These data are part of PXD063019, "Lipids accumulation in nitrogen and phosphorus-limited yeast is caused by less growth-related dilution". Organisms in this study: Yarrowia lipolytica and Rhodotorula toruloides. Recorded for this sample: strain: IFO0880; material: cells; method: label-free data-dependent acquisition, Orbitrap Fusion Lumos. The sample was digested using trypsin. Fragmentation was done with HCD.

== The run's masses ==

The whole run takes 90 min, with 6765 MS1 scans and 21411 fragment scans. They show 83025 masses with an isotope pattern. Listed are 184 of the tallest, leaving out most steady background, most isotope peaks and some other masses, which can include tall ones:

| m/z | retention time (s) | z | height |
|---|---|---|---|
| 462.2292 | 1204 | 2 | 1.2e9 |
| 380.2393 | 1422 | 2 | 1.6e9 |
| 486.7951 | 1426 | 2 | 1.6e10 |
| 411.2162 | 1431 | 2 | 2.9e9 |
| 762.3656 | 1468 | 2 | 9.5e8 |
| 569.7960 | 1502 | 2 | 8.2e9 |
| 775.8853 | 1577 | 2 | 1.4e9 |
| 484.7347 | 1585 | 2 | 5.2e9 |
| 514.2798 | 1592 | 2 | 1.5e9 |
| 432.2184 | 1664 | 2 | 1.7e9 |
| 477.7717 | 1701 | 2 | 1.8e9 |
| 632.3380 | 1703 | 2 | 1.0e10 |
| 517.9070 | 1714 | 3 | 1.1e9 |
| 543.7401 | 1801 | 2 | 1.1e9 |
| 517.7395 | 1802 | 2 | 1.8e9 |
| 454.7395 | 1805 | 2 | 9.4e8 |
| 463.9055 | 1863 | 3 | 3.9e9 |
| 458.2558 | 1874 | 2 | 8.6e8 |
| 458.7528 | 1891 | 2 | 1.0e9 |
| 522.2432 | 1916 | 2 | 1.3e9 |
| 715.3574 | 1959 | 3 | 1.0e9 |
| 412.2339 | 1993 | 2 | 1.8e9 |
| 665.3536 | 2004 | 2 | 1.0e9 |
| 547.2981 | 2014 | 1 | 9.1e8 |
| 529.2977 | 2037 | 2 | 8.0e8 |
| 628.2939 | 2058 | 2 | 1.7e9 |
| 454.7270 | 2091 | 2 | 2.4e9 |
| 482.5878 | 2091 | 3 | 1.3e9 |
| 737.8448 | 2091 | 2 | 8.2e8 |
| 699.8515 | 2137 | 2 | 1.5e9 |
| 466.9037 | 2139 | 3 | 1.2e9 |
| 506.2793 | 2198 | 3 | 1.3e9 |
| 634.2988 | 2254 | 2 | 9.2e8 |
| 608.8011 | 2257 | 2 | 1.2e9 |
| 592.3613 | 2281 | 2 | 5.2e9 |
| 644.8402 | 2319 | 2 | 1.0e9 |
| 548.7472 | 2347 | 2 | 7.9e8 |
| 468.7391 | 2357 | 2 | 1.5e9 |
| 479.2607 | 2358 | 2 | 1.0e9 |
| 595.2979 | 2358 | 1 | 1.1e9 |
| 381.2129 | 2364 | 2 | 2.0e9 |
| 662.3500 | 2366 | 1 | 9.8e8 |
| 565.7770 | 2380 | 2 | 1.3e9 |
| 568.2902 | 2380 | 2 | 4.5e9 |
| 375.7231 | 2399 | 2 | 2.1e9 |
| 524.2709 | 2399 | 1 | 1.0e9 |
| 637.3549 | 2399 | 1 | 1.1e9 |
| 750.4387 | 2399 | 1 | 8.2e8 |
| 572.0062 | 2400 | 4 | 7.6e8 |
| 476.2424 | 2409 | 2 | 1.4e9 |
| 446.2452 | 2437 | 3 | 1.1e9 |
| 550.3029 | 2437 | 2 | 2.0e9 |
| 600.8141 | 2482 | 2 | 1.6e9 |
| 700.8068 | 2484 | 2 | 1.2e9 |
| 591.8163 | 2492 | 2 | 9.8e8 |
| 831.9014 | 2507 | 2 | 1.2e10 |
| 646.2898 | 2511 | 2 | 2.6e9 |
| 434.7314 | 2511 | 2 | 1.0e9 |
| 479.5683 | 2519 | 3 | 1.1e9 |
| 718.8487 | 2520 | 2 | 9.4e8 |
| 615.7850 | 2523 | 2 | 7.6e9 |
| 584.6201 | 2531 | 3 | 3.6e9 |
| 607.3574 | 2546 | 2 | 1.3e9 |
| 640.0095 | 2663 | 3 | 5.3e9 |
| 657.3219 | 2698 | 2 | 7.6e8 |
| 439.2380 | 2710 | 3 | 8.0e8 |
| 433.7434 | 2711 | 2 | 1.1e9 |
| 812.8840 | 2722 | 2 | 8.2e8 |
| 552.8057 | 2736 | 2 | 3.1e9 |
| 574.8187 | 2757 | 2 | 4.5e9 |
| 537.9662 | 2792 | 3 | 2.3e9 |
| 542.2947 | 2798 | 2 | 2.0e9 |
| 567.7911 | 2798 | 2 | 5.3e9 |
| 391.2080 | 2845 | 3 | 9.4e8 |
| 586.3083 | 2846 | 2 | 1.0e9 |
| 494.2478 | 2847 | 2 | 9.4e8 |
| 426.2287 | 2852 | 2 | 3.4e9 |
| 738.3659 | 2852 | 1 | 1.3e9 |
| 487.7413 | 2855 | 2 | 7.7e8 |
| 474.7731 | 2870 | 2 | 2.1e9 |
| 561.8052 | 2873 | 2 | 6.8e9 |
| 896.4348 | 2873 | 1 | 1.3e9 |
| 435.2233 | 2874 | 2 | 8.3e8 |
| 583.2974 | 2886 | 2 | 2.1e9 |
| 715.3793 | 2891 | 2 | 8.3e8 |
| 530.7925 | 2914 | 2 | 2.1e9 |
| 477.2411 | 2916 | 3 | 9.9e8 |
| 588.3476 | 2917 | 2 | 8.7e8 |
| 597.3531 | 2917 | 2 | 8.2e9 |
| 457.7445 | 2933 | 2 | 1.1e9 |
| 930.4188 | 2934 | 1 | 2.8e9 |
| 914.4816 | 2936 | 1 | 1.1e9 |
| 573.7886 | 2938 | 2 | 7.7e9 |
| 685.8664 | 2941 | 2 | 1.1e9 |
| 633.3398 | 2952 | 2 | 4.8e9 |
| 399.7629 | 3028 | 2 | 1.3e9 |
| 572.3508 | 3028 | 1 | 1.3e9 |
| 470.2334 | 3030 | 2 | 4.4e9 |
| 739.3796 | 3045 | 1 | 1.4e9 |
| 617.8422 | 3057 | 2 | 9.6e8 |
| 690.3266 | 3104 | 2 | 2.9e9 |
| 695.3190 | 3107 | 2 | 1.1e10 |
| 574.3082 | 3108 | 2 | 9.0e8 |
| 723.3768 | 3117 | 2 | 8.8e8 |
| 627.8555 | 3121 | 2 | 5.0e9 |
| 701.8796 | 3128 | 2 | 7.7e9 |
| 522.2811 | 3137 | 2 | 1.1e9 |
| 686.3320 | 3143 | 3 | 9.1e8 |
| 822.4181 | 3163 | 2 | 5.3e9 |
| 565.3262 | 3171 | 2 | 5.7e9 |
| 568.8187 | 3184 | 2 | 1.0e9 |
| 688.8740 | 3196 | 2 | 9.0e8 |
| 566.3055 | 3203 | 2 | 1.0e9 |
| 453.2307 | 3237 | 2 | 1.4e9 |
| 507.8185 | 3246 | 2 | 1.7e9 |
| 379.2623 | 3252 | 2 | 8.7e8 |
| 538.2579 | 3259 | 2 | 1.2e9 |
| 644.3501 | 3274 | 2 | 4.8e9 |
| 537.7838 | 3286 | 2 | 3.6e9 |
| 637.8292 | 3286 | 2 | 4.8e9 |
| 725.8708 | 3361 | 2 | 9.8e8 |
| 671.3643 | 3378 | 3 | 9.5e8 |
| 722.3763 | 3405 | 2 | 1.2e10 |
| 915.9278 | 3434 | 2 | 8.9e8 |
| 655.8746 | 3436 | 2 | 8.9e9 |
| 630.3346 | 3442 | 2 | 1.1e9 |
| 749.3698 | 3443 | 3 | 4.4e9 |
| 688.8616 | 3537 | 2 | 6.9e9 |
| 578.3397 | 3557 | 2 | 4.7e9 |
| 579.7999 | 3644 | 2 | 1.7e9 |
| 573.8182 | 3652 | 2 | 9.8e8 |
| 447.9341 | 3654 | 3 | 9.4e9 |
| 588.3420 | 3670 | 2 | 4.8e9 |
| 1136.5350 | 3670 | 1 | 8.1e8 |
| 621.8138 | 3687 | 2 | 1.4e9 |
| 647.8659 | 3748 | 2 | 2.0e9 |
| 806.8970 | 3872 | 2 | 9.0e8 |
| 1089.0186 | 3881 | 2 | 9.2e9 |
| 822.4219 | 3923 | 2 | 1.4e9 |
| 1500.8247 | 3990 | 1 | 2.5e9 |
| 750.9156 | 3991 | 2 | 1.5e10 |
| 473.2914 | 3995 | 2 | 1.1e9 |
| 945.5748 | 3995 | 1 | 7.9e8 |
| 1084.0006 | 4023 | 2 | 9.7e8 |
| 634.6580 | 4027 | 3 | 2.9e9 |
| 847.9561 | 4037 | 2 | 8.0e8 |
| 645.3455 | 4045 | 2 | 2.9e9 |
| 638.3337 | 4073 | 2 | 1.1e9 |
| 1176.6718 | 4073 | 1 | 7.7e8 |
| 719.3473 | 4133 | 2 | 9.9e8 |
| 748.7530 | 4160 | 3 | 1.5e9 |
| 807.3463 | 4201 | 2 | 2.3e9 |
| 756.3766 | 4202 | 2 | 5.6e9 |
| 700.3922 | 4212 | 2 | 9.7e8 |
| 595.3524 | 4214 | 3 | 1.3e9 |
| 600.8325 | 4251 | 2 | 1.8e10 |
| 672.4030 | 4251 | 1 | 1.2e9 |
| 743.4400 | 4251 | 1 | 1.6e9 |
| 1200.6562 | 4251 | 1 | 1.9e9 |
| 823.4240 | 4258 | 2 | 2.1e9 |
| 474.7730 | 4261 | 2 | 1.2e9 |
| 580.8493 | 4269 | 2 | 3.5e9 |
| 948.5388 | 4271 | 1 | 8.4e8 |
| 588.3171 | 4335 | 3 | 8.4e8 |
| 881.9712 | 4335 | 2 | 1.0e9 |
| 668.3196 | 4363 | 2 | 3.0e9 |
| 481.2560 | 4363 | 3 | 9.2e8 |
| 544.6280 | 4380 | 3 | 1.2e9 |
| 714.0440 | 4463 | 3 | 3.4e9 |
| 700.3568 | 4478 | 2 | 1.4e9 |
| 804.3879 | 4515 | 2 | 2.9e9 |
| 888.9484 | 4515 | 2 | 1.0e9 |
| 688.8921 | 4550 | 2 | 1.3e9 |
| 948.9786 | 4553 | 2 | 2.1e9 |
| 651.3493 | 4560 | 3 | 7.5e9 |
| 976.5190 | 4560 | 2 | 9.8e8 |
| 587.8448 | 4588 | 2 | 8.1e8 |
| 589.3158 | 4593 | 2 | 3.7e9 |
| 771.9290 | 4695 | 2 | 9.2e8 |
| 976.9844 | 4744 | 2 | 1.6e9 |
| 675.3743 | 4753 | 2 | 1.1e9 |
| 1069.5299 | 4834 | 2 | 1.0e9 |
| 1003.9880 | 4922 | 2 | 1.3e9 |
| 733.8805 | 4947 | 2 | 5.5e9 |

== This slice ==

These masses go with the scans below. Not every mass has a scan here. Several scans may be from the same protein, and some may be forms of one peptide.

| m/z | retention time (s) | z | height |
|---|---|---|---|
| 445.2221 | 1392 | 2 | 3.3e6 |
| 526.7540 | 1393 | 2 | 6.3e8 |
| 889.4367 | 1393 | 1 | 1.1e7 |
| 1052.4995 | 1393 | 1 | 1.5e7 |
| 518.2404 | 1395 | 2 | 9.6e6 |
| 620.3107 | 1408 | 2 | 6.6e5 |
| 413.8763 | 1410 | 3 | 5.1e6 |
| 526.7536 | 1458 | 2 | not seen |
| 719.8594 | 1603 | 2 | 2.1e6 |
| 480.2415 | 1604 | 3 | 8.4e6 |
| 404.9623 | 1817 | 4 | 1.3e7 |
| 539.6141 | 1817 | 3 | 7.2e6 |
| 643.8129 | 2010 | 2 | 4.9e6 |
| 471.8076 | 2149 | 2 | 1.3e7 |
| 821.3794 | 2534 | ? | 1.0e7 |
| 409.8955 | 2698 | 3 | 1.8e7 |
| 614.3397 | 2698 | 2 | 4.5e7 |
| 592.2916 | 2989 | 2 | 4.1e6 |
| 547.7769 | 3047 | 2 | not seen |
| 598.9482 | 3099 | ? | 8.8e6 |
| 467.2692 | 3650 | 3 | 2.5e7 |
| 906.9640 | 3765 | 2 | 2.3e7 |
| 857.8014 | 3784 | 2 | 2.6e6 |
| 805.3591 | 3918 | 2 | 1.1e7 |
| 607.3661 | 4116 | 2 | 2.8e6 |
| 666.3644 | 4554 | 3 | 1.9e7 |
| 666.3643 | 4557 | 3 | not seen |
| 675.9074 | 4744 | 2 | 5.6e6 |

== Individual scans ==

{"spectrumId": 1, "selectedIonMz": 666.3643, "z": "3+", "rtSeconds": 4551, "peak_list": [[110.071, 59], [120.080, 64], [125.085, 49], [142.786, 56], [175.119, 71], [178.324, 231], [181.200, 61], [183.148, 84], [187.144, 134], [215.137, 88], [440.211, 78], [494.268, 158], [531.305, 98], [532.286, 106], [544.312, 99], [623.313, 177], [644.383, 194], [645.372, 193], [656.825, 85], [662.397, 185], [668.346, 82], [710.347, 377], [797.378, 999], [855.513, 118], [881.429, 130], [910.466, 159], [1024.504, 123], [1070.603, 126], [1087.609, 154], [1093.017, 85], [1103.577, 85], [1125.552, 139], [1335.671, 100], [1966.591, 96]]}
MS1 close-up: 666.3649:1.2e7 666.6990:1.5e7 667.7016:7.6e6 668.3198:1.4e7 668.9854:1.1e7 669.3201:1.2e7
Putative IDs:
1. QLLGHIPITNISSEFTAR, probability 99%
Protein: U3 snoRNP-associated protein Rrp5 (AAT19DRAFT_14371, A0A2T0ABG3)
Explained peaks: {"y1": 175.119, "y4": 494.268, "y5": 623.313, "y6": 710.347, "y7": 797.378, "y8": 910.466, "y9": 1024.504, "y10": 1125.552, "y12": 1335.671, "y12^2": 668.346, "b6": 662.397, "b10": 1087.609, "b10^2": 544.312, "b12^2": 644.383, "b5-H2O": 531.305, "b5-NH3": 532.286, "b6-NH3": 645.372, "b8-NH3": 855.513, "b10-NH3": 1070.603, "internal IT-CO": 187.144, "internal IT": 215.137, "imm. H": 110.071, "imm. F": 120.080}

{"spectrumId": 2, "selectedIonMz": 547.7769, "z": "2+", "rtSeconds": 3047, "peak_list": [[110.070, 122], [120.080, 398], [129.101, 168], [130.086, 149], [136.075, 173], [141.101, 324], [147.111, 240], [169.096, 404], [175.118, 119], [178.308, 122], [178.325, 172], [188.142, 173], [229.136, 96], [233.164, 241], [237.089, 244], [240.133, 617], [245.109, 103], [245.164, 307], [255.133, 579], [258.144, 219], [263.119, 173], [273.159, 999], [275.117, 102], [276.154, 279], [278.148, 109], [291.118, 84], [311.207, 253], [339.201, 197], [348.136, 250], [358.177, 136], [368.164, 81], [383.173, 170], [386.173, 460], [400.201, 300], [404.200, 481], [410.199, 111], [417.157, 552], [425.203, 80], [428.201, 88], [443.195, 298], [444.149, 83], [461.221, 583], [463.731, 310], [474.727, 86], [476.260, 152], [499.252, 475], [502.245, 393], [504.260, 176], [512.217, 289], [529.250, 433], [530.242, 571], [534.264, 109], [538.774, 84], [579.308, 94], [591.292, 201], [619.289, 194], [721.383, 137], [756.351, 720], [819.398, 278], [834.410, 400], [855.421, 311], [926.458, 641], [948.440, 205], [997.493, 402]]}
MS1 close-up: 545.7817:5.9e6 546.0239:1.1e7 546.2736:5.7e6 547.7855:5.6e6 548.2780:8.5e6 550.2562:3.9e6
Putative IDs:
1. PAAVHDVEEK, probability 99%
Protein: U3 snoRNP-associated protein Rrp5 (AAT19DRAFT_14371, A0A2T0ABG3)
Explained peaks: {"y1": 147.111, "y2": 276.154, "y4": 504.260, "y5": 619.289, "y6": 756.351, "y7": 855.421, "y8": 926.458, "y8^2": 463.731, "y9": 997.493, "y9^2": 499.252, "b2": 169.096, "b3": 240.133, "b4": 339.201, "b5": 476.260, "b6": 591.292, "b8": 819.398, "b8^2": 410.199, "b9": 948.440, "b9^2": 474.727, "y1-H2O": 129.101, "y1-NH3": 130.086, "y2-H2O": 258.144, "a2": 141.101, "a4": 311.207, "precursor-H2O^2": 538.774, "imm. H": 110.070}

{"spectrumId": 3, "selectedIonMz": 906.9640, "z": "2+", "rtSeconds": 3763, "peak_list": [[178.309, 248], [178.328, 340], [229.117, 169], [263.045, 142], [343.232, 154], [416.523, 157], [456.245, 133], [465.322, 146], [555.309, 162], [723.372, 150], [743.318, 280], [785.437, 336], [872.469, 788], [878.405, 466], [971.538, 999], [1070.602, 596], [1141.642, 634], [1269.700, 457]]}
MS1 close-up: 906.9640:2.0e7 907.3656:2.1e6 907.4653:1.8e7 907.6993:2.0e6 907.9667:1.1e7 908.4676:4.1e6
Putative IDs:
1. GEVEEGAAVVSPVLEEAK, probability 90%
Protein: Rho GTPase activation protein (AAT19DRAFT_12583, A0A2T0AGP9)
Explained peaks: {"y7": 785.437, "y8": 872.469, "y9": 971.538, "y10": 1070.602, "y11": 1141.642, "y13": 1269.700, "b8": 743.318, "internal EV": 229.117}

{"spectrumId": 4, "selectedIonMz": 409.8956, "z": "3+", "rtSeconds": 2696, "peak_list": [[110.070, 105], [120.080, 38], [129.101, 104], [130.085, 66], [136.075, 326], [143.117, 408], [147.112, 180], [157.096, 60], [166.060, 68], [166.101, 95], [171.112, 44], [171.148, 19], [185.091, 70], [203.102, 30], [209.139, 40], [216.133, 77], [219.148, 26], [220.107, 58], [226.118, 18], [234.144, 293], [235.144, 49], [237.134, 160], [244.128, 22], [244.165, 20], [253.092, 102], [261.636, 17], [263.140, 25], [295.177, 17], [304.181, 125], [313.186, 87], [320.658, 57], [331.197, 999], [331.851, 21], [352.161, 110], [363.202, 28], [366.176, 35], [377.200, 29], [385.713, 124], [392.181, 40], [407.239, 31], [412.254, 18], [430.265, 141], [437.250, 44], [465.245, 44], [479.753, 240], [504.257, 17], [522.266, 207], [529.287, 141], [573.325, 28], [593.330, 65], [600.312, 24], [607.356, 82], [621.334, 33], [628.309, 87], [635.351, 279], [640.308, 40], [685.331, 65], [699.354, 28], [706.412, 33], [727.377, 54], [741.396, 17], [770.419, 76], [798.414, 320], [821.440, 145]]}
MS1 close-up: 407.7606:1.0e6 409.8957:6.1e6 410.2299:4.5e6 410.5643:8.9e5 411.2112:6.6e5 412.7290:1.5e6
Putative IDs:
1. GLVHDIYVPSK, probability 99%
Protein: Xylitol dehydrogenase (FGENESH: predicted gene_9.156, A0A0K3CGW1)
Explained peaks: {"y1": 147.112, "y2": 234.144, "y3": 331.197, "y3^2": 166.101, "y4": 430.265, "y5": 593.330, "y6": 706.412, "y7": 821.440, "y8^2": 479.753, "y9^2": 529.287, "b2": 171.112, "b4": 407.239, "b5": 522.266, "b5^2": 261.636, "b6": 635.351, "b7": 798.414, "y1-H2O": 129.101, "y1-NH3": 130.085, "y2-H2O": 216.133, "y3-H2O": 313.186, "y3-H2O^2": 157.096, "y4-H2O": 412.254, "b5-H2O": 504.257, "a2": 143.117, "a6": 607.356, "a7": 770.419, "internal PS": 185.091, "internal VH-CO": 209.139, "internal YV-CO": 235.144, "internal VH": 237.134, "internal HD": 253.092, "internal YV": 263.140, "internal VHD": 352.161, "internal HDI": 366.176, "internal DIY": 392.181, "internal LVHD": 465.245, "imm. H": 110.070, "imm. Y": 136.075}

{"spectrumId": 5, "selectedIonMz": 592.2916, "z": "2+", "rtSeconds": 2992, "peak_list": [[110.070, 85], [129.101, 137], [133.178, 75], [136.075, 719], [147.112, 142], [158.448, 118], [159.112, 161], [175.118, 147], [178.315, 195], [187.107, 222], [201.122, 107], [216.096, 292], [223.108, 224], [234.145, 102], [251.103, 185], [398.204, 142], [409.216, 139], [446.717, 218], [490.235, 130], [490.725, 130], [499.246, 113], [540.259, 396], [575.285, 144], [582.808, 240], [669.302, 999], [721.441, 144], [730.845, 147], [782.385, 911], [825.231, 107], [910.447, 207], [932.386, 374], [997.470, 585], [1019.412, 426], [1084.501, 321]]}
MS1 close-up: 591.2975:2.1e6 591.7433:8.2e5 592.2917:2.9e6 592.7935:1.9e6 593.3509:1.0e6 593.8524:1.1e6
Putative IDs:
1. VSSQIEMSFR, probability 99%
Protein: U3 snoRNP-associated protein Rrp5 (AAT19DRAFT_14371, A0A2T0ABG3)
Explained peaks: {"y1": 175.118, "y3": 409.216, "y4": 540.259, "y5": 669.302, "y6": 782.385, "y7": 910.447, "y8": 997.470, "y8^2": 499.246, "y9": 1084.501, "b2": 187.107, "y7-H2O^2": 446.717, "y8-H2O^2": 490.235, "y8-NH3^2": 490.725, "a2": 159.112, "internal SQ": 216.096}

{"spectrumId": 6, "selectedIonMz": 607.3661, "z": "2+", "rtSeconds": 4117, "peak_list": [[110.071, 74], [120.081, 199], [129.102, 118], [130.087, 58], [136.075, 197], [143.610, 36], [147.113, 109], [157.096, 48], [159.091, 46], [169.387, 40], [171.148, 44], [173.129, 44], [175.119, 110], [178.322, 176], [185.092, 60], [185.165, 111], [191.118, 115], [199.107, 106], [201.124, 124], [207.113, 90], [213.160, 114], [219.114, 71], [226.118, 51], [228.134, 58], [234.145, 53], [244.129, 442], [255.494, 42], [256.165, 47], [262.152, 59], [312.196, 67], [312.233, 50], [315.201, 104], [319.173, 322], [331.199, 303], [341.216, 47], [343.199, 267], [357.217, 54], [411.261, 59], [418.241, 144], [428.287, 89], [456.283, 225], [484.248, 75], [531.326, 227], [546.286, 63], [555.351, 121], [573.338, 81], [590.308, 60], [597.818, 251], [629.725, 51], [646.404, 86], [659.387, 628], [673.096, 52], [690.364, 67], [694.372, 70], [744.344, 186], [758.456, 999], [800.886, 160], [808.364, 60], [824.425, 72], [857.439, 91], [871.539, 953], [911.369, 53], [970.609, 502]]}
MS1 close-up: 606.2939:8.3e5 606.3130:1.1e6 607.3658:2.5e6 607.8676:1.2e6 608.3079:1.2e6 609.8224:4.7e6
Putative IDs:
1. SGVVLVQLVGSR, probability 99%
Protein: U3 snoRNP-associated protein Rrp5 (AAT19DRAFT_14371, A0A2T0ABG3)
Explained peaks: {"y1": 175.119, "y2": 262.152, "y3": 319.173, "y4": 418.241, "y5": 531.326, "y6": 659.387, "y7": 758.456, "y8": 871.539, "y9": 970.609, "b3": 244.129, "b4": 343.199, "b5": 456.283, "b6": 555.351, "b3-H2O": 226.118, "a4": 315.201, "a5": 428.287, "internal GV-CO": 129.102, "internal GV": 157.096, "internal VL-CO": 185.165, "internal VL": 213.160, "internal VQ": 228.134, "internal GVV": 256.165, "internal LVGS": 357.217}

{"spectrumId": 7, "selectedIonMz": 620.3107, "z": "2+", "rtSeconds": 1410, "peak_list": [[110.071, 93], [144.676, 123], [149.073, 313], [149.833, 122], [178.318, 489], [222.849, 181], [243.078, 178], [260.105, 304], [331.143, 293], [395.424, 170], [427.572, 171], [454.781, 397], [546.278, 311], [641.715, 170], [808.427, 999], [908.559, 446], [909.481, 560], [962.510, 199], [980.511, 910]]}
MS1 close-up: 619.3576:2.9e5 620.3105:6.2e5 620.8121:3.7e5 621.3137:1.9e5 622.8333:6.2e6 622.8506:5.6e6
Putative IDs:
1. MQATPQELGHK, probability 90%
Protein: FGENESH: predicted gene_12.179 protein (FGENESH: predicted gene_12.179, A0A0K3CMF4)
Explained peaks: {"y7": 808.427, "y8": 909.481, "y9": 980.511, "b2": 260.105, "b3": 331.143, "y9-H2O": 962.510, "y10-NH3^2": 546.278, "b2-NH3": 243.078, "imm. H": 110.071}

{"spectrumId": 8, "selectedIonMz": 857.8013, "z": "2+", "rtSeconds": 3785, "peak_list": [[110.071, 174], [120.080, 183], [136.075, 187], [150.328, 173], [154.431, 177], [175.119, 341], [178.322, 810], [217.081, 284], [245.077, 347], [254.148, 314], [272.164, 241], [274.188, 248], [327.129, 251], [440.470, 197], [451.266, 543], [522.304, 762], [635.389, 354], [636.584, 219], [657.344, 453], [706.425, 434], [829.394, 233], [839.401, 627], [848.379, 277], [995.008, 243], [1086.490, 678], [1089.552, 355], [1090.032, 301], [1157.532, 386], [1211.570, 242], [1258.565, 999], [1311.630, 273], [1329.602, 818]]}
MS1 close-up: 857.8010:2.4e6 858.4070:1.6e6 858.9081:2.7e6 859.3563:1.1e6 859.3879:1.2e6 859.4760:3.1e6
Putative IDs: unassigned

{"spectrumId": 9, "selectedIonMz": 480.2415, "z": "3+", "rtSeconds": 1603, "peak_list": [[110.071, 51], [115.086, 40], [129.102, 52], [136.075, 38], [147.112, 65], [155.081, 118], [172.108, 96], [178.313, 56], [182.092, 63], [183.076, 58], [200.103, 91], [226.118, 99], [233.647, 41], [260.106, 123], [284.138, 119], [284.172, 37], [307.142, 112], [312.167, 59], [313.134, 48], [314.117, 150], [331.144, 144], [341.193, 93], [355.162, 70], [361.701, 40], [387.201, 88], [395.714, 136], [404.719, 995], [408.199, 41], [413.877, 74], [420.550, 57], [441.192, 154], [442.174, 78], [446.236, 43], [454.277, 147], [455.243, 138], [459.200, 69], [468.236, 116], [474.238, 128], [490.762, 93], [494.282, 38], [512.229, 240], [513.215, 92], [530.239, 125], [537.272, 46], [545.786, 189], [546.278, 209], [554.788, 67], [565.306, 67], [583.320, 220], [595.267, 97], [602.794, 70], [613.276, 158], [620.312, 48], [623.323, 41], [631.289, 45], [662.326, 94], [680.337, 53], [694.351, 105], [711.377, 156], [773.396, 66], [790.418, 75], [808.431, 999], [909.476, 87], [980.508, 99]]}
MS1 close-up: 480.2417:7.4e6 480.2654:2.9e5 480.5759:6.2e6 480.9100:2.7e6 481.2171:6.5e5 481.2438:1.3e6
Compared with scan 7, the neutral mass is about 199.10 Da heavier. The peaks in common include that scan's y7, y8 and y9. Moved by the same mass: that scan's b2 to 459.200 (b4 here), b3 to 530.239 (b5 here).
Putative IDs:
1. QAMQATPQELGHK, probability 99%
Protein: FGENESH: predicted gene_12.179 protein (FGENESH: predicted gene_12.179, A0A0K3CMF4)
Explained peaks: {"y1": 147.112, "y2": 284.172, "y3": 341.193, "y4": 454.277, "y5": 583.320, "y6": 711.377, "y7": 808.431, "y7^2": 404.719, "y8": 909.476, "y8^2": 455.243, "y9": 980.508, "y9^2": 490.762, "y10^2": 554.788, "y11^2": 620.312, "y11^3": 413.877, "b2": 200.103, "b3": 331.144, "b4": 459.200, "b5": 530.239, "b6": 631.289, "y1-H2O": 129.102, "y5-H2O": 565.306, "y6-NH3": 694.351, "y7-H2O": 790.418, "y7-H2O^2": 395.714, "y8-H2O^2": 446.236, "y10-H2O^2": 545.786, "y10-NH3^2": 546.278, "b2-H2O": 182.092, "b2-NH3": 183.076, "b3-H2O": 313.134, "b3-NH3": 314.117, "b4-H2O": 441.192, "b4-NH3": 442.174, "b5-H2O": 512.229, "b5-NH3": 513.215, "b6-H2O": 613.276, "a2": 172.108, "precursor-H2O^3": 474.238, "internal PQ": 226.118, "internal MQ": 260.106, "internal PQE": 355.162, "internal PQELGH": 662.326, "imm. H": 110.071}

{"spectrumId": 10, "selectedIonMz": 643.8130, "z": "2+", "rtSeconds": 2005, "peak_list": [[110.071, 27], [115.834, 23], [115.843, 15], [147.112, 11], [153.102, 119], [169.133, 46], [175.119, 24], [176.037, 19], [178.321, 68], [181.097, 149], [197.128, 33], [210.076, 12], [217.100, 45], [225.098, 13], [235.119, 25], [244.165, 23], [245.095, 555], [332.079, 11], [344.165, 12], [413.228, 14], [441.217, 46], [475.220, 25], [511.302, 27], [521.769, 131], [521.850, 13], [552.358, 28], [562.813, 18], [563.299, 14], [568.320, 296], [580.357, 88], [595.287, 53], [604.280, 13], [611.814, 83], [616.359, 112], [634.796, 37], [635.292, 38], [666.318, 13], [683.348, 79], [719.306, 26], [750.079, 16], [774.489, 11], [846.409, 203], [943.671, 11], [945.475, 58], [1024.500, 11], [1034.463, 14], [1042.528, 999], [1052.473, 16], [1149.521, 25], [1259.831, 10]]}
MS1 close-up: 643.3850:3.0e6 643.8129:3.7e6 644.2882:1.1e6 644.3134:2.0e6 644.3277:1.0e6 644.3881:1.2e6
Putative IDs:
1. PM[Oxidation]PVYDGPPAAR, probability 99%
Protein: FGENESH: predicted gene_12.179 protein (FGENESH: predicted gene_12.179, A0A0K3CMF4)
Explained peaks: {"y1": 175.119, "y5": 511.302, "y6": 568.320, "y7": 683.348, "y8": 846.409, "y9": 945.475, "y10": 1042.528, "y10^2": 521.769, "y11^2": 595.287, "b2": 245.095, "b4": 441.217, "b5": 604.280, "b6": 719.306, "y7-NH3": 666.318, "b2-CH4SO": 181.097, "a2": 217.100, "precursor-CH4SO^2": 611.814, "internal PV-CO": 169.133, "internal PV": 197.128, "internal M[Oxidation]PV": 344.165, "internal PVYD": 475.220}

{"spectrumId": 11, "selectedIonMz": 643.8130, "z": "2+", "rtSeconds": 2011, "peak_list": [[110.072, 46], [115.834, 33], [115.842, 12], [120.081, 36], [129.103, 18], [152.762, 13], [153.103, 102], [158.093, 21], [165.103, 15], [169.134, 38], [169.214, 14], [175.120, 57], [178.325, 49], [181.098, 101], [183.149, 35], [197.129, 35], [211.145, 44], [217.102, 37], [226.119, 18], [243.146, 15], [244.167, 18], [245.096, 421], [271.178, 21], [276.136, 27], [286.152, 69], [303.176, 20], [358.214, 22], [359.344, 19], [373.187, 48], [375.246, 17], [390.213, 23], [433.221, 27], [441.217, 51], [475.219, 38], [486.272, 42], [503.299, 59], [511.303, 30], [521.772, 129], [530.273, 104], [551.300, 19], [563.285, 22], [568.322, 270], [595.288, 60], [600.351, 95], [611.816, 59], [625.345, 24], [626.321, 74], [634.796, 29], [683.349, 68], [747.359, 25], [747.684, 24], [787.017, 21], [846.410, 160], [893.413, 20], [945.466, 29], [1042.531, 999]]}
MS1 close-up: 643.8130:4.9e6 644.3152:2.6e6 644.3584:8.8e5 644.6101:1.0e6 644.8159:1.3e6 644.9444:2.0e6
The same precursor as scan 10 and at about the same time. The peaks in common include that scan's y1, y5, y6, y7, y8, y10, y10^2 and y11^2.
Putative IDs:
1. PM[Oxidation]PVYDGPPAAR, probability 99%
Protein: FGENESH: predicted gene_12.179 protein (FGENESH: predicted gene_12.179, A0A0K3CMF4)
Explained peaks: {"y1": 175.120, "y5": 511.303, "y6": 568.322, "y7": 683.349, "y8": 846.410, "y10": 1042.531, "y10^2": 521.772, "y11^2": 595.288, "b2": 245.096, "b4": 441.217, "y1-NH3": 158.093, "y6-NH3": 551.300, "b2-CH4SO": 181.098, "a2": 217.102, "precursor-CH4SO^2": 611.816, "internal PV-CO": 169.134, "internal PV": 197.129, "internal PVYD": 475.219}

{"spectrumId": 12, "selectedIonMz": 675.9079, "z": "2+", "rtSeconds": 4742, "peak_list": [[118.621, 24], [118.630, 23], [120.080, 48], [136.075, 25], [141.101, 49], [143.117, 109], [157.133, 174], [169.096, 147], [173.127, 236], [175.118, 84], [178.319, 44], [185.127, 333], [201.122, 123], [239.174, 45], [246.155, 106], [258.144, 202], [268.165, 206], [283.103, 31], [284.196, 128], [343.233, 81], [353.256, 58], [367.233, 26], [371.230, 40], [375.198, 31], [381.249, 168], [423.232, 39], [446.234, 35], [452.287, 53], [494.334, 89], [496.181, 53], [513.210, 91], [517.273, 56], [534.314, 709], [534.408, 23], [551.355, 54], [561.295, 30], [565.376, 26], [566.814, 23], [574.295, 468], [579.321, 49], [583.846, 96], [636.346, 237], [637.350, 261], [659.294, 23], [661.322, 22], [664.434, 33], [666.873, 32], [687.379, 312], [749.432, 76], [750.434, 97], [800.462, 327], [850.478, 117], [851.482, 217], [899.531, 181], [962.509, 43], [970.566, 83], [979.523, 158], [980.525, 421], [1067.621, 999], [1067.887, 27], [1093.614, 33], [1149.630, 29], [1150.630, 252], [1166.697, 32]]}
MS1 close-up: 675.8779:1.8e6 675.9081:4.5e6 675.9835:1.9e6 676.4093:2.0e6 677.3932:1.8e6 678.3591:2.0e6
Putative IDs:
1. ALVPAVLIGAAAER, probability 99%
Protein: Ammonium transporter (FGENESH: predicted gene_4.115, A0A0K3CC54)
Explained peaks: {"y1": 175.118, "y3": 375.198, "y4": 446.234, "y5": 517.273, "y6": 574.295, "y7": 687.379, "y8": 800.462, "y9": 899.531, "y10": 970.566, "y11": 1067.621, "y11^2": 534.314, "y12": 1166.697, "y12^2": 583.846, "b2": 185.127, "b3": 284.196, "b4": 381.249, "b5": 452.287, "b6": 551.355, "b7": 664.434, "a2": 157.133, "a4": 353.256, "internal PA-CO": 141.101, "internal PA": 169.096, "internal VPA": 268.165, "internal VPAV": 367.233, "internal PAVLI": 494.334}

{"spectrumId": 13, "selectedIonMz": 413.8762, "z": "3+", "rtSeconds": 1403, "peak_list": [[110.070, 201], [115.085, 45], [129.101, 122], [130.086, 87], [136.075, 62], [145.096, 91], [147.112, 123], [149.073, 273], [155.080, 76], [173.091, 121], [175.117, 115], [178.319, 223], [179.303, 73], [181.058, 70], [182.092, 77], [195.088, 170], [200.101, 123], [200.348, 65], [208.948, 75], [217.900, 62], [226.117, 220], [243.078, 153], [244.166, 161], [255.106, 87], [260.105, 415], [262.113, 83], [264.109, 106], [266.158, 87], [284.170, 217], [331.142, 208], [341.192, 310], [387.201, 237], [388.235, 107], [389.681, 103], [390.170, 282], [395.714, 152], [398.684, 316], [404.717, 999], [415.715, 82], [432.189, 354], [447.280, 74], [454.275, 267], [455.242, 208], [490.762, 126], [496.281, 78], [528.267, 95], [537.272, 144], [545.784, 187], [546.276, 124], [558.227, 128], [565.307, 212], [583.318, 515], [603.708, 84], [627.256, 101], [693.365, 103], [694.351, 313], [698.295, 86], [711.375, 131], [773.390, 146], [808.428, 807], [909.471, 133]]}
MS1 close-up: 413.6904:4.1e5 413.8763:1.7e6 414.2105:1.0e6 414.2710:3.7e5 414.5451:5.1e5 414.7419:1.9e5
Same neutral mass as scan 7, at another charge and at about the same time. The peaks in common include that scan's b2, b3, y7 and y8.
Putative IDs:
1. MQATPQELGHK, probability 99%
Protein: FGENESH: predicted gene_12.179 protein (FGENESH: predicted gene_12.179, A0A0K3CMF4)
Explained peaks: {"y1": 147.112, "y2": 284.170, "y3": 341.192, "y4": 454.275, "y5": 583.318, "y6": 711.375, "y7": 808.428, "y7^2": 404.717, "y8": 909.471, "y8^2": 455.242, "y9^2": 490.762, "b2": 260.105, "b3": 331.142, "b4": 432.189, "y1-H2O": 129.101, "y1-NH3": 130.086, "y2-H2O": 266.158, "y5-H2O": 565.307, "y6-H2O": 693.365, "y6-NH3": 694.351, "y7-H2O^2": 395.714, "y10-H2O^2": 545.784, "y10-NH3^2": 546.276, "b2-NH3": 243.078, "internal AT-CO": 145.096, "internal AT-H2O": 155.080, "internal AT": 173.091, "internal GH": 195.088, "internal QA": 200.101, "internal PQ": 226.117, "imm. H": 110.070}

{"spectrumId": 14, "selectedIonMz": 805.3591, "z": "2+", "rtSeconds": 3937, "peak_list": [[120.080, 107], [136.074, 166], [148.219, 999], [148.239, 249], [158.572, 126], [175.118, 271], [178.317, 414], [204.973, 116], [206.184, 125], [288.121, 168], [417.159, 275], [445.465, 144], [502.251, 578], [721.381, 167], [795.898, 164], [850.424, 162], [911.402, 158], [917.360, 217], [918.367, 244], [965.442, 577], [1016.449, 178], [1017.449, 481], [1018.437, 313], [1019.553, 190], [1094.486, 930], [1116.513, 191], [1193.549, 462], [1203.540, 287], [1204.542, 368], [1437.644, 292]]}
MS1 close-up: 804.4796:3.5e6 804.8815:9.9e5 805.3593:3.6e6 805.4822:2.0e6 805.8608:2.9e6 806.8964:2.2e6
Putative IDs:
1. TADEVEDEWNFVR, probability 99%
Protein: Rho GTPase activation protein (AAT19DRAFT_12583, A0A2T0AGP9)
Explained peaks: {"y1": 175.118, "y5": 721.381, "y6": 850.424, "y7": 965.442, "y8": 1094.486, "y9": 1193.549, "y11": 1437.644, "b3": 288.121, "b4": 417.159, "imm. F": 120.080}

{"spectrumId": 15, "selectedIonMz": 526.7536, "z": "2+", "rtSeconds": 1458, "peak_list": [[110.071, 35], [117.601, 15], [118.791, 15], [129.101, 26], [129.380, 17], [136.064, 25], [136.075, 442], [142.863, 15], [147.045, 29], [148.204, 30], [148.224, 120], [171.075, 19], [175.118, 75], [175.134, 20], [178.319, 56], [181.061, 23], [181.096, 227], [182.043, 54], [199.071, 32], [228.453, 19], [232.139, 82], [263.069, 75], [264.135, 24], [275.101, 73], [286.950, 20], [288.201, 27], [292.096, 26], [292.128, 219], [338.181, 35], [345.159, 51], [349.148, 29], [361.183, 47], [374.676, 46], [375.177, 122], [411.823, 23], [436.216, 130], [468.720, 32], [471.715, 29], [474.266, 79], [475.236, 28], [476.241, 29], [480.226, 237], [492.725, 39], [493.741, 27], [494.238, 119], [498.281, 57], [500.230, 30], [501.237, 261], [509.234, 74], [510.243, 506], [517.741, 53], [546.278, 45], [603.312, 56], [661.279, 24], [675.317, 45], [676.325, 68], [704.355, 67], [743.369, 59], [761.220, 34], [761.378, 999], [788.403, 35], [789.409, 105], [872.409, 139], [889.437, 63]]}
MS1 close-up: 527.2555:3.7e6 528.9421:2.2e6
Putative IDs:
1. YQGTELEGR, probability 99%
Protein: FGENESH: predicted gene_12.179 protein (FGENESH: predicted gene_12.179, A0A0K3CMF4)
Explained peaks: {"y1": 175.118, "y2": 232.139, "y3": 361.183, "y4": 474.266, "y5": 603.312, "y6": 704.355, "y7": 761.378, "y8": 889.437, "b2": 292.128, "b3": 349.148, "y7-H2O": 743.369, "y8-NH3": 872.409, "y8-H2O^2": 436.216, "b2-NH3": 275.101, "a2": 264.135, "precursor-H2O^2": 517.741, "imm. Y": 136.075}

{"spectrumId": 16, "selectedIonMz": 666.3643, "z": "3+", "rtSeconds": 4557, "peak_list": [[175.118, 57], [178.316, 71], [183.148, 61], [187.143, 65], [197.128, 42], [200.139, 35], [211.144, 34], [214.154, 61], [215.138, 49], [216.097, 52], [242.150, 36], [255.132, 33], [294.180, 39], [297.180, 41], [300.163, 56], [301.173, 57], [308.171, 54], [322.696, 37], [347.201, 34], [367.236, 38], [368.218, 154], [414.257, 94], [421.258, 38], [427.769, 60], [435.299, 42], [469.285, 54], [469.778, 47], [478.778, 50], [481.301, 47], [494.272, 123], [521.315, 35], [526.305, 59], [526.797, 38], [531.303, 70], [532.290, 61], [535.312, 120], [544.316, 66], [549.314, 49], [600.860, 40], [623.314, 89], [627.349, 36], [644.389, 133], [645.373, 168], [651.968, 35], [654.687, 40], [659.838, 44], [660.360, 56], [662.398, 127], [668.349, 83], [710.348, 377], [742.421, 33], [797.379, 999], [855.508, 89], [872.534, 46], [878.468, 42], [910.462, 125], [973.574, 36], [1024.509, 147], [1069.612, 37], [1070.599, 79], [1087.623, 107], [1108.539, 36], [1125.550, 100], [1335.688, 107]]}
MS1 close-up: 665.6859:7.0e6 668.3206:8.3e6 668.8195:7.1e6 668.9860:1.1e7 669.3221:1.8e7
Same precursor as scan 1 and at about the same time. Shared peaks include that scan's y5, y6, y7, y8, y9, y10, y12 and y12^2.
Putative IDs:
1. QLLGHIPITNISSEFTAR, probability 99%
Protein: U3 snoRNP-associated protein Rrp5 (AAT19DRAFT_14371, A0A2T0ABG3)
Explained peaks: {"y1": 175.118, "y3": 347.201, "y4": 494.272, "y5": 623.314, "y6": 710.348, "y7": 797.379, "y8": 910.462, "y9": 1024.509, "y10": 1125.550, "y12": 1335.688, "y12^2": 668.349, "y16^2": 878.468, "b2": 242.150, "b5": 549.314, "b6": 662.398, "b8": 872.534, "b9": 973.574, "b10": 1087.623, "b10^2": 544.316, "b11^2": 600.860, "y12-NH3^2": 659.838, "b5-H2O": 531.303, "b5-NH3": 532.290, "b6-H2O": 644.389, "b6-NH3": 645.373, "b6-H2O^2": 322.696, "b7-NH3": 742.421, "b8-NH3": 855.508, "b8-H2O^2": 427.769, "b9-NH3^2": 478.778, "b10-H2O": 1069.612, "b10-NH3": 1070.599, "b10-H2O^2": 535.312, "a2": 214.154, "precursor-H2O^3": 660.360, "internal IP-CO": 183.148, "internal IT-CO": 187.143, "internal IT-H2O": 197.128, "internal IP": 211.144, "internal IT": 215.138, "internal TN": 216.097, "internal LGH": 308.171, "internal LLGH": 421.258}

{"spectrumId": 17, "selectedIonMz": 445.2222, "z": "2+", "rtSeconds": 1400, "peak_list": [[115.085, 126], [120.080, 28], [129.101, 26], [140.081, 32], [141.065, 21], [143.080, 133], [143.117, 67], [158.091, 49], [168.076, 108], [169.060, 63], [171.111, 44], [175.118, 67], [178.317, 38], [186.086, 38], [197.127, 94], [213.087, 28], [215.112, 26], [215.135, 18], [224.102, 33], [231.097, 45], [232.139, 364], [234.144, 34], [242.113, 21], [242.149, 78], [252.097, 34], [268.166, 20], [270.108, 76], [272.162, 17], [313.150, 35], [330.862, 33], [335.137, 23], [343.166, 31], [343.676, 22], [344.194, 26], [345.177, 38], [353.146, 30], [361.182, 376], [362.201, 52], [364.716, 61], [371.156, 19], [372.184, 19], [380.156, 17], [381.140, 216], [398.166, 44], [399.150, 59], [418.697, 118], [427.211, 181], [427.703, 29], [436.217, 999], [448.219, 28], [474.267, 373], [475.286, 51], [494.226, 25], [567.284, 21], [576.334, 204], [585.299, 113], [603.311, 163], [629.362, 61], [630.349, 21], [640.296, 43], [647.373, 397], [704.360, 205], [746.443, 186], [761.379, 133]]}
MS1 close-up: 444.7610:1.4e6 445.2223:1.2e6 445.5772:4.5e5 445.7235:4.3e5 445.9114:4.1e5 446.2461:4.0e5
Relative to scan 15, the neutral mass is about 163.06 Da lighter. Recurring here: scan 15's y1, y2, y3, y4, y5, y6 and y7. Shifted by that mass: that scan's b3 to 186.086 (b2 here).
Putative IDs:
1. QGTELEGR, probability 99%
Protein: FGENESH: predicted gene_12.179 protein (FGENESH: predicted gene_12.179, A0A0K3CMF4)
Explained peaks: {"y1": 175.118, "y2": 232.139, "y3": 361.182, "y4": 474.267, "y5": 603.311, "y6": 704.360, "y7": 761.379, "b2": 186.086, "y2-NH3": 215.112, "y3-H2O": 343.166, "y5-H2O": 585.299, "y6-H2O^2": 343.676, "y7-H2O^2": 372.184, "b2-H2O": 168.076, "b2-NH3": 169.060, "b3-NH3": 270.108, "b4-H2O": 398.166, "b4-NH3": 399.150, "b6-H2O": 640.296, "a2": 158.091, "precursor-H2O^2": 436.217, "internal TE-H2O": 213.087, "internal TE": 231.097}

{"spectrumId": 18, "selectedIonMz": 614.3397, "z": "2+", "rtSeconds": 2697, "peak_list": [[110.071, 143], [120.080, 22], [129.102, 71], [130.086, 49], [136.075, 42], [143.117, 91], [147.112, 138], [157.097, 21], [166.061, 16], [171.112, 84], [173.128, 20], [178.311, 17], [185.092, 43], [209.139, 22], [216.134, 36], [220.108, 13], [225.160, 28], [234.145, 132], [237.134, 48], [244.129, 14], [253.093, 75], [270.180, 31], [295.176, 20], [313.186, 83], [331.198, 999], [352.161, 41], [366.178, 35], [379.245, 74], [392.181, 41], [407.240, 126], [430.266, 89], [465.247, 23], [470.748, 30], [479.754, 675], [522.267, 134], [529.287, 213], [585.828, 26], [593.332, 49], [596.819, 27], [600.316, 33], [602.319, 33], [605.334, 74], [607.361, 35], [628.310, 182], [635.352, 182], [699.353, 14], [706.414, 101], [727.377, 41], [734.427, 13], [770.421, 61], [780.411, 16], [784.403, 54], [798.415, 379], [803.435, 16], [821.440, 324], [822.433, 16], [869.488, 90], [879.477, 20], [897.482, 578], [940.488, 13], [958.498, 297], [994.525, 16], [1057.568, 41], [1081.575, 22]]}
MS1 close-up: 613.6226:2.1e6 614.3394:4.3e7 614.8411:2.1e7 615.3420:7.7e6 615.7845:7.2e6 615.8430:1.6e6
Same neutral mass as scan 4, in a different charge state and at about the same time. Shared peaks include scan 4's y2, y3, y4, y5, y6, y7, y8^2 and y9^2.
Putative IDs:
1. GLVHDIYVPSK, probability 99%
Protein: Xylitol dehydrogenase (FGENESH: predicted gene_9.156, A0A0K3CGW1)
Explained peaks: {"y1": 147.112, "y2": 234.145, "y3": 331.198, "y4": 430.266, "y5": 593.332, "y6": 706.414, "y7": 821.440, "y8": 958.498, "y8^2": 479.754, "y9": 1057.568, "y9^2": 529.287, "y10^2": 585.828, "b2": 171.112, "b3": 270.180, "b4": 407.240, "b5": 522.267, "b6": 635.352, "b7": 798.415, "b8": 897.482, "b10": 1081.575, "y1-H2O": 129.102, "y1-NH3": 130.086, "y2-H2O": 216.134, "y3-H2O": 313.186, "y7-H2O": 803.435, "y8-H2O": 940.488, "y8-H2O^2": 470.748, "b7-H2O": 780.411, "b8-H2O": 879.477, "a2": 143.117, "a4": 379.245, "a6": 607.361, "a7": 770.421, "a8": 869.488, "precursor-H2O^2": 605.334, "internal PS-CO": 157.097, "internal PS": 185.092, "internal VH-CO": 209.139, "internal VH": 237.134, "internal HD": 253.093, "internal VHD": 352.161, "internal HDI": 366.178, "internal DIY": 392.181, "internal LVHD": 465.247, "imm. H": 110.071, "imm. Y": 136.075}

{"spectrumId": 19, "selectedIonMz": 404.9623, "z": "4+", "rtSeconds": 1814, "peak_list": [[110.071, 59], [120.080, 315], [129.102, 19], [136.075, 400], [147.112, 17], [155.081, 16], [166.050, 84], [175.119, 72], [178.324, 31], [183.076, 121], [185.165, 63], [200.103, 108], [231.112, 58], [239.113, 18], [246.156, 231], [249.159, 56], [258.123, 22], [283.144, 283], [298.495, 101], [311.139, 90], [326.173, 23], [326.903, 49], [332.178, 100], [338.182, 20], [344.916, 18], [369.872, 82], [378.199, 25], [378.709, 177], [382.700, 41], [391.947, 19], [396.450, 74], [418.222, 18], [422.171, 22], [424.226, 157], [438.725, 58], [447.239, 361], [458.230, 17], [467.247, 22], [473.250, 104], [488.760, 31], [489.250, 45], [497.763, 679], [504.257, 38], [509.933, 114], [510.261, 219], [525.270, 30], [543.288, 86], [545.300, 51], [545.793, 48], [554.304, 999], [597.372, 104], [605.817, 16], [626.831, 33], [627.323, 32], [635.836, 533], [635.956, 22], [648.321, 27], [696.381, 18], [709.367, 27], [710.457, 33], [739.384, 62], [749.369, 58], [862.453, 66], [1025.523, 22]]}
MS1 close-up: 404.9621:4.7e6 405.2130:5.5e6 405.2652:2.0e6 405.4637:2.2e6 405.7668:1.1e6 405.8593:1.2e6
Putative IDs:
1. AQFYLTHGRPAEAR, probability 99%
Protein: U3 snoRNP-associated protein Rrp5 (AAT19DRAFT_14371, A0A2T0ABG3)
Explained peaks: {"y1": 175.119, "y2": 246.156, "y5": 543.288, "y7^2": 378.709, "y8^2": 447.239, "y8^3": 298.495, "y9^2": 497.763, "y9^3": 332.178, "y10^2": 554.304, "y10^3": 369.872, "y11^2": 635.836, "y11^3": 424.226, "y12^2": 709.367, "y12^3": 473.250, "b2": 200.103, "y7-NH3": 739.384, "y8-NH3^2": 438.725, "y9-H2O^2": 488.760, "y9-NH3^2": 489.250, "y10-H2O^2": 545.300, "y10-NH3^2": 545.793, "y11-H2O^2": 626.831, "y11-NH3^2": 627.323, "b2-NH3": 183.076, "internal TH": 239.113, "internal FY-CO": 283.144, "internal FY": 311.139, "internal YLT": 378.199, "internal FYLT": 525.270, "imm. H": 110.071, "imm. F": 120.080, "imm. Y": 136.075}

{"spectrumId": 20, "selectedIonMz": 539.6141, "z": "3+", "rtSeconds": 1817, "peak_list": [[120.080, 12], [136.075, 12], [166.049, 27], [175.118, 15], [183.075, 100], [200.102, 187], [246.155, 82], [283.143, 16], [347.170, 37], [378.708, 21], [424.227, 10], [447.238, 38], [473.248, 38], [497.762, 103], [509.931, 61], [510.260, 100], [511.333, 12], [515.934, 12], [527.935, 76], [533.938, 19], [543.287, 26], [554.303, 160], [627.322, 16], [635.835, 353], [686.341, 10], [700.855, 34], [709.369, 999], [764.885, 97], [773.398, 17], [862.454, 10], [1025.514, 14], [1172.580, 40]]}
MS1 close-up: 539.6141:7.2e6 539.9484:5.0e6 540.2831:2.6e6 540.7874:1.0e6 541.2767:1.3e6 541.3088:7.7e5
Same neutral mass as scan 19, in a different charge state and at about the same time. The peaks in common include scan 19's y7^2, y8^2, y9^2, y10^2, y11^2, y11^3, y12^2 and y12^3.
Putative IDs:
1. AQFYLTHGRPAEAR, probability 99%
Protein: U3 snoRNP-associated protein Rrp5 (AAT19DRAFT_14371, A0A2T0ABG3)
Explained peaks: {"y1": 175.118, "y2": 246.155, "y5": 543.287, "y7^2": 378.708, "y8^2": 447.238, "y9^2": 497.762, "y10^2": 554.303, "y11^2": 635.835, "y11^3": 424.227, "y12^2": 709.369, "y12^3": 473.248, "y13^2": 773.398, "y13^3": 515.934, "b2": 200.102, "b3": 347.170, "b12^2": 686.341, "y11-NH3^2": 627.322, "y12-NH3^2": 700.855, "y13-NH3^2": 764.885, "b2-NH3": 183.075, "precursor-NH3^3": 533.938, "imm. F": 120.080, "imm. Y": 136.075}

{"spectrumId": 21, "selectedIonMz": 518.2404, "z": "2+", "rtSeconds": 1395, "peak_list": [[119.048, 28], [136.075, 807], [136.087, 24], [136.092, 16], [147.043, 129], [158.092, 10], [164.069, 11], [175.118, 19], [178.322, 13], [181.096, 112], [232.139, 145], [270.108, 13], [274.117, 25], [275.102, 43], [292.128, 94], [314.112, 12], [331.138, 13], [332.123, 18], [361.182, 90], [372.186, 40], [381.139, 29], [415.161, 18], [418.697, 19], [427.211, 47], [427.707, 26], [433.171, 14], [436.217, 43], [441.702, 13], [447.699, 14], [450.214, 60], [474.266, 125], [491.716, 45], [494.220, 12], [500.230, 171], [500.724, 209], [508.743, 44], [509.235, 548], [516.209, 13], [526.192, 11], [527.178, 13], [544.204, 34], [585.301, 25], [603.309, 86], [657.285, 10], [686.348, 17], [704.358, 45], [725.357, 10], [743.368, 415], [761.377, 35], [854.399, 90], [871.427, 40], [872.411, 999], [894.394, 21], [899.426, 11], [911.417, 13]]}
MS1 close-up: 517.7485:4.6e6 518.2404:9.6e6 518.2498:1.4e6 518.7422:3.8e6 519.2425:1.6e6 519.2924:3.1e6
Relative to scan 15, this peptide measures about 17.03 Da lighter. Shared peaks include scan 15's y1, y2, y3, y4, y5, y6 and y7. Shifted by that mass: scan 15's b2 to 275.102, b3 to 332.123, y8 to 872.411.
Putative IDs:
1. YQ[Ammonia-loss]GTELEGR, probability 60%
Protein: FGENESH: predicted gene_12.179 protein (FGENESH: predicted gene_12.179, A0A0K3CMF4), if the peptide is right
Explained peaks: {"y1": 175.118, "y2": 232.139, "y3": 361.182, "y4": 474.266, "y5": 603.309, "y6": 704.358, "y7": 761.377, "y8": 872.411, "b2": 275.102, "b3": 332.123, "b4": 433.171, "y1-NH3": 158.092, "y5-H2O": 585.301, "y6-H2O": 686.348, "y7-H2O": 743.368, "y7-H2O^2": 372.186, "y8-H2O": 854.399, "y8-H2O^2": 427.707, "b3-H2O": 314.112, "b4-H2O": 415.161, "b5-H2O": 544.204, "b6-H2O": 657.285, "precursor-H2O^2": 509.235, "internal Q[Ammonia-loss]GT": 270.108, "imm. Y": 136.075}

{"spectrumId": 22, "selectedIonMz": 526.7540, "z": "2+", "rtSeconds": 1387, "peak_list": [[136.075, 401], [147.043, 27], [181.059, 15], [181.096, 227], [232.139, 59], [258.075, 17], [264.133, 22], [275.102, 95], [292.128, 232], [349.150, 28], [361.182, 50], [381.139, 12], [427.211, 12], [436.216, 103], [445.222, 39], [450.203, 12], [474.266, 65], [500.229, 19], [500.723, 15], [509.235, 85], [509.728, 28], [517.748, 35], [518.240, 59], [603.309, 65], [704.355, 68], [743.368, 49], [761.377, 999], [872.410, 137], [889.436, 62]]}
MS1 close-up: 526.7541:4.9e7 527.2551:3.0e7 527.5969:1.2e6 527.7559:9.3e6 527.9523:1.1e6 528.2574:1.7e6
Same precursor as scan 15. The peaks in common include scan 15's b3, y2, y3, y4, y5, y6, y7 and y8.
Putative IDs:
1. YQGTELEGR, probability 99%
Protein: FGENESH: predicted gene_12.179 protein (FGENESH: predicted gene_12.179, A0A0K3CMF4)
Explained peaks: {"y2": 232.139, "y3": 361.182, "y4": 474.266, "y5": 603.309, "y6": 704.355, "y7": 761.377, "y8": 889.436, "y8^2": 445.222, "b2": 292.128, "b3": 349.150, "y7-H2O": 743.368, "y8-NH3": 872.410, "y8-H2O^2": 436.216, "b2-NH3": 275.102, "a2": 264.133, "precursor-H2O^2": 517.748, "precursor-NH3^2": 518.240, "imm. Y": 136.075}

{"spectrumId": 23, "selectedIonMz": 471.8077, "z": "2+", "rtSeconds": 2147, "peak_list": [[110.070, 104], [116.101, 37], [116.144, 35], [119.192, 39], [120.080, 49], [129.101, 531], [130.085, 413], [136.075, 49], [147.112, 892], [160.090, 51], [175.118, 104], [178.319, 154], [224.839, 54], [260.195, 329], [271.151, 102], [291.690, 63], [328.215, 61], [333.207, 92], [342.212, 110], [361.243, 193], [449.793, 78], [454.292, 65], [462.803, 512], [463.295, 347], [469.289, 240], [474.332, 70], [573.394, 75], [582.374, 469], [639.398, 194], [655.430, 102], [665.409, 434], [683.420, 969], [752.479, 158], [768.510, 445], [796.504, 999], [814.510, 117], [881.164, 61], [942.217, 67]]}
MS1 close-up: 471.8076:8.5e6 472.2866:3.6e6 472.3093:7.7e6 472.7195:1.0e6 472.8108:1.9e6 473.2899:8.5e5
Putative IDs:
1. NRVVLTLK, probability 90%
Protein: U3 snoRNP-associated protein Rrp5 (AAT19DRAFT_14371, A0A2T0ABG3)
Explained peaks: {"y1": 147.112, "y2": 260.195, "y3": 361.243, "y4": 474.332, "y5": 573.394, "b2": 271.151, "b4": 469.289, "b5": 582.374, "b5^2": 291.690, "b6": 683.420, "b6^2": 342.212, "b7": 796.504, "y1-H2O": 129.101, "y1-NH3": 130.085, "y6-NH3": 655.430, "b6-H2O": 665.409, "b6-H2O^2": 333.207, "a7": 768.510, "precursor-H2O^2": 462.803, "precursor-NH3^2": 463.295}

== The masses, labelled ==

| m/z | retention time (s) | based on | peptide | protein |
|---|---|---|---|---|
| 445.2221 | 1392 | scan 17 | QGTELEGR | FGENESH: predicted gene_12.179 protein (A0A0K3CMF4) |
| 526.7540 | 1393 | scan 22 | YQGTELEGR | FGENESH: predicted gene_12.179 protein (A0A0K3CMF4) |
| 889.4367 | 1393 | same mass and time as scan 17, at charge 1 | QGTELEGR | FGENESH: predicted gene_12.179 protein (A0A0K3CMF4) |
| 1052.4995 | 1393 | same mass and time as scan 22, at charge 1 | YQGTELEGR | FGENESH: predicted gene_12.179 protein (A0A0K3CMF4) |
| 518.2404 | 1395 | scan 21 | YQ[Ammonia-loss]GTELEGR (uncertain) | FGENESH: predicted gene_12.179 protein (A0A0K3CMF4), if the peptide is right |
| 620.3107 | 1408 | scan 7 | MQATPQELGHK | FGENESH: predicted gene_12.179 protein (A0A0K3CMF4) |
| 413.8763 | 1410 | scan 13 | MQATPQELGHK | FGENESH: predicted gene_12.179 protein (A0A0K3CMF4) |
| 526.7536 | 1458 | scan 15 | YQGTELEGR | FGENESH: predicted gene_12.179 protein (A0A0K3CMF4) |
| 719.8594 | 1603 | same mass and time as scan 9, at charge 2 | QAMQATPQELGHK | FGENESH: predicted gene_12.179 protein (A0A0K3CMF4) |
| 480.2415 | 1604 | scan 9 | QAMQATPQELGHK | FGENESH: predicted gene_12.179 protein (A0A0K3CMF4) |
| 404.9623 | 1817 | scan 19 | AQFYLTHGRPAEAR | U3 snoRNP-associated protein Rrp5 (A0A2T0ABG3) |
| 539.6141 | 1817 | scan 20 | AQFYLTHGRPAEAR | U3 snoRNP-associated protein Rrp5 (A0A2T0ABG3) |
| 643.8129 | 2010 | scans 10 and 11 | PM[Oxidation]PVYDGPPAAR | FGENESH: predicted gene_12.179 protein (A0A0K3CMF4) |
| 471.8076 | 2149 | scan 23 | NRVVLTLK | U3 snoRNP-associated protein Rrp5 (A0A2T0ABG3) |
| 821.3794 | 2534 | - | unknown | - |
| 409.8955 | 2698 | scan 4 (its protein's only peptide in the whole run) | GLVHDIYVPSK | Xylitol dehydrogenase (A0A0K3CGW1) (rests on one peptide) |
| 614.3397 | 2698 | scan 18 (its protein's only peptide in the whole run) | GLVHDIYVPSK | Xylitol dehydrogenase (A0A0K3CGW1) (rests on one peptide) |
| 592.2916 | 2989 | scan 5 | VSSQIEMSFR | U3 snoRNP-associated protein Rrp5 (A0A2T0ABG3) |
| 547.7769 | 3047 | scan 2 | PAAVHDVEEK | U3 snoRNP-associated protein Rrp5 (A0A2T0ABG3) |
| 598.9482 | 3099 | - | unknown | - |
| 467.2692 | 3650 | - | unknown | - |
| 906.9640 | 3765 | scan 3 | GEVEEGAAVVSPVLEEAK | Rho GTPase activation protein (A0A2T0AGP9) |
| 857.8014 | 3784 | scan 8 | unknown | - |
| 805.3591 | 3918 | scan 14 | TADEVEDEWNFVR | Rho GTPase activation protein (A0A2T0AGP9) |
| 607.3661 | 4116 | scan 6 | SGVVLVQLVGSR | U3 snoRNP-associated protein Rrp5 (A0A2T0ABG3) |
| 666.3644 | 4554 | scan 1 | QLLGHIPITNISSEFTAR | U3 snoRNP-associated protein Rrp5 (A0A2T0ABG3) |
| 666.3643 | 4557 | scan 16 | QLLGHIPITNISSEFTAR | U3 snoRNP-associated protein Rrp5 (A0A2T0ABG3) |
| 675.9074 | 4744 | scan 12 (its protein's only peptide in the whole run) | ALVPAVLIGAAAER | Ammonium transporter (A0A0K3CC54) (rests on one peptide) |

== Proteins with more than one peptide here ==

- Scans 1, 2, 5, 6, 16, 19, 20 and 23: 6 peptides of U3 snoRNP-associated protein Rrp5 (AAT19DRAFT_14371, A0A2T0ABG3). These scans cover residues 186-203, 302-311, 630-637, 867-878, 1021-1030 and 1416-1429 of its 1560 residues.
- Scans 3 and 14: 2 peptides of Rho GTPase activation protein (AAT19DRAFT_12583, A0A2T0AGP9). These scans cover residues 166-178 and 263-280 of its 908 residues.
- Scans 7, 9, 10, 11, 13, 15, 17 and 22: 5 peptides of FGENESH: predicted gene_12.179 protein (FGENESH: predicted gene_12.179, A0A0K3CMF4). These scans cover residues 25-37, 112-123 and 328-336 of its 390 residues. Scan 21 may belong here too.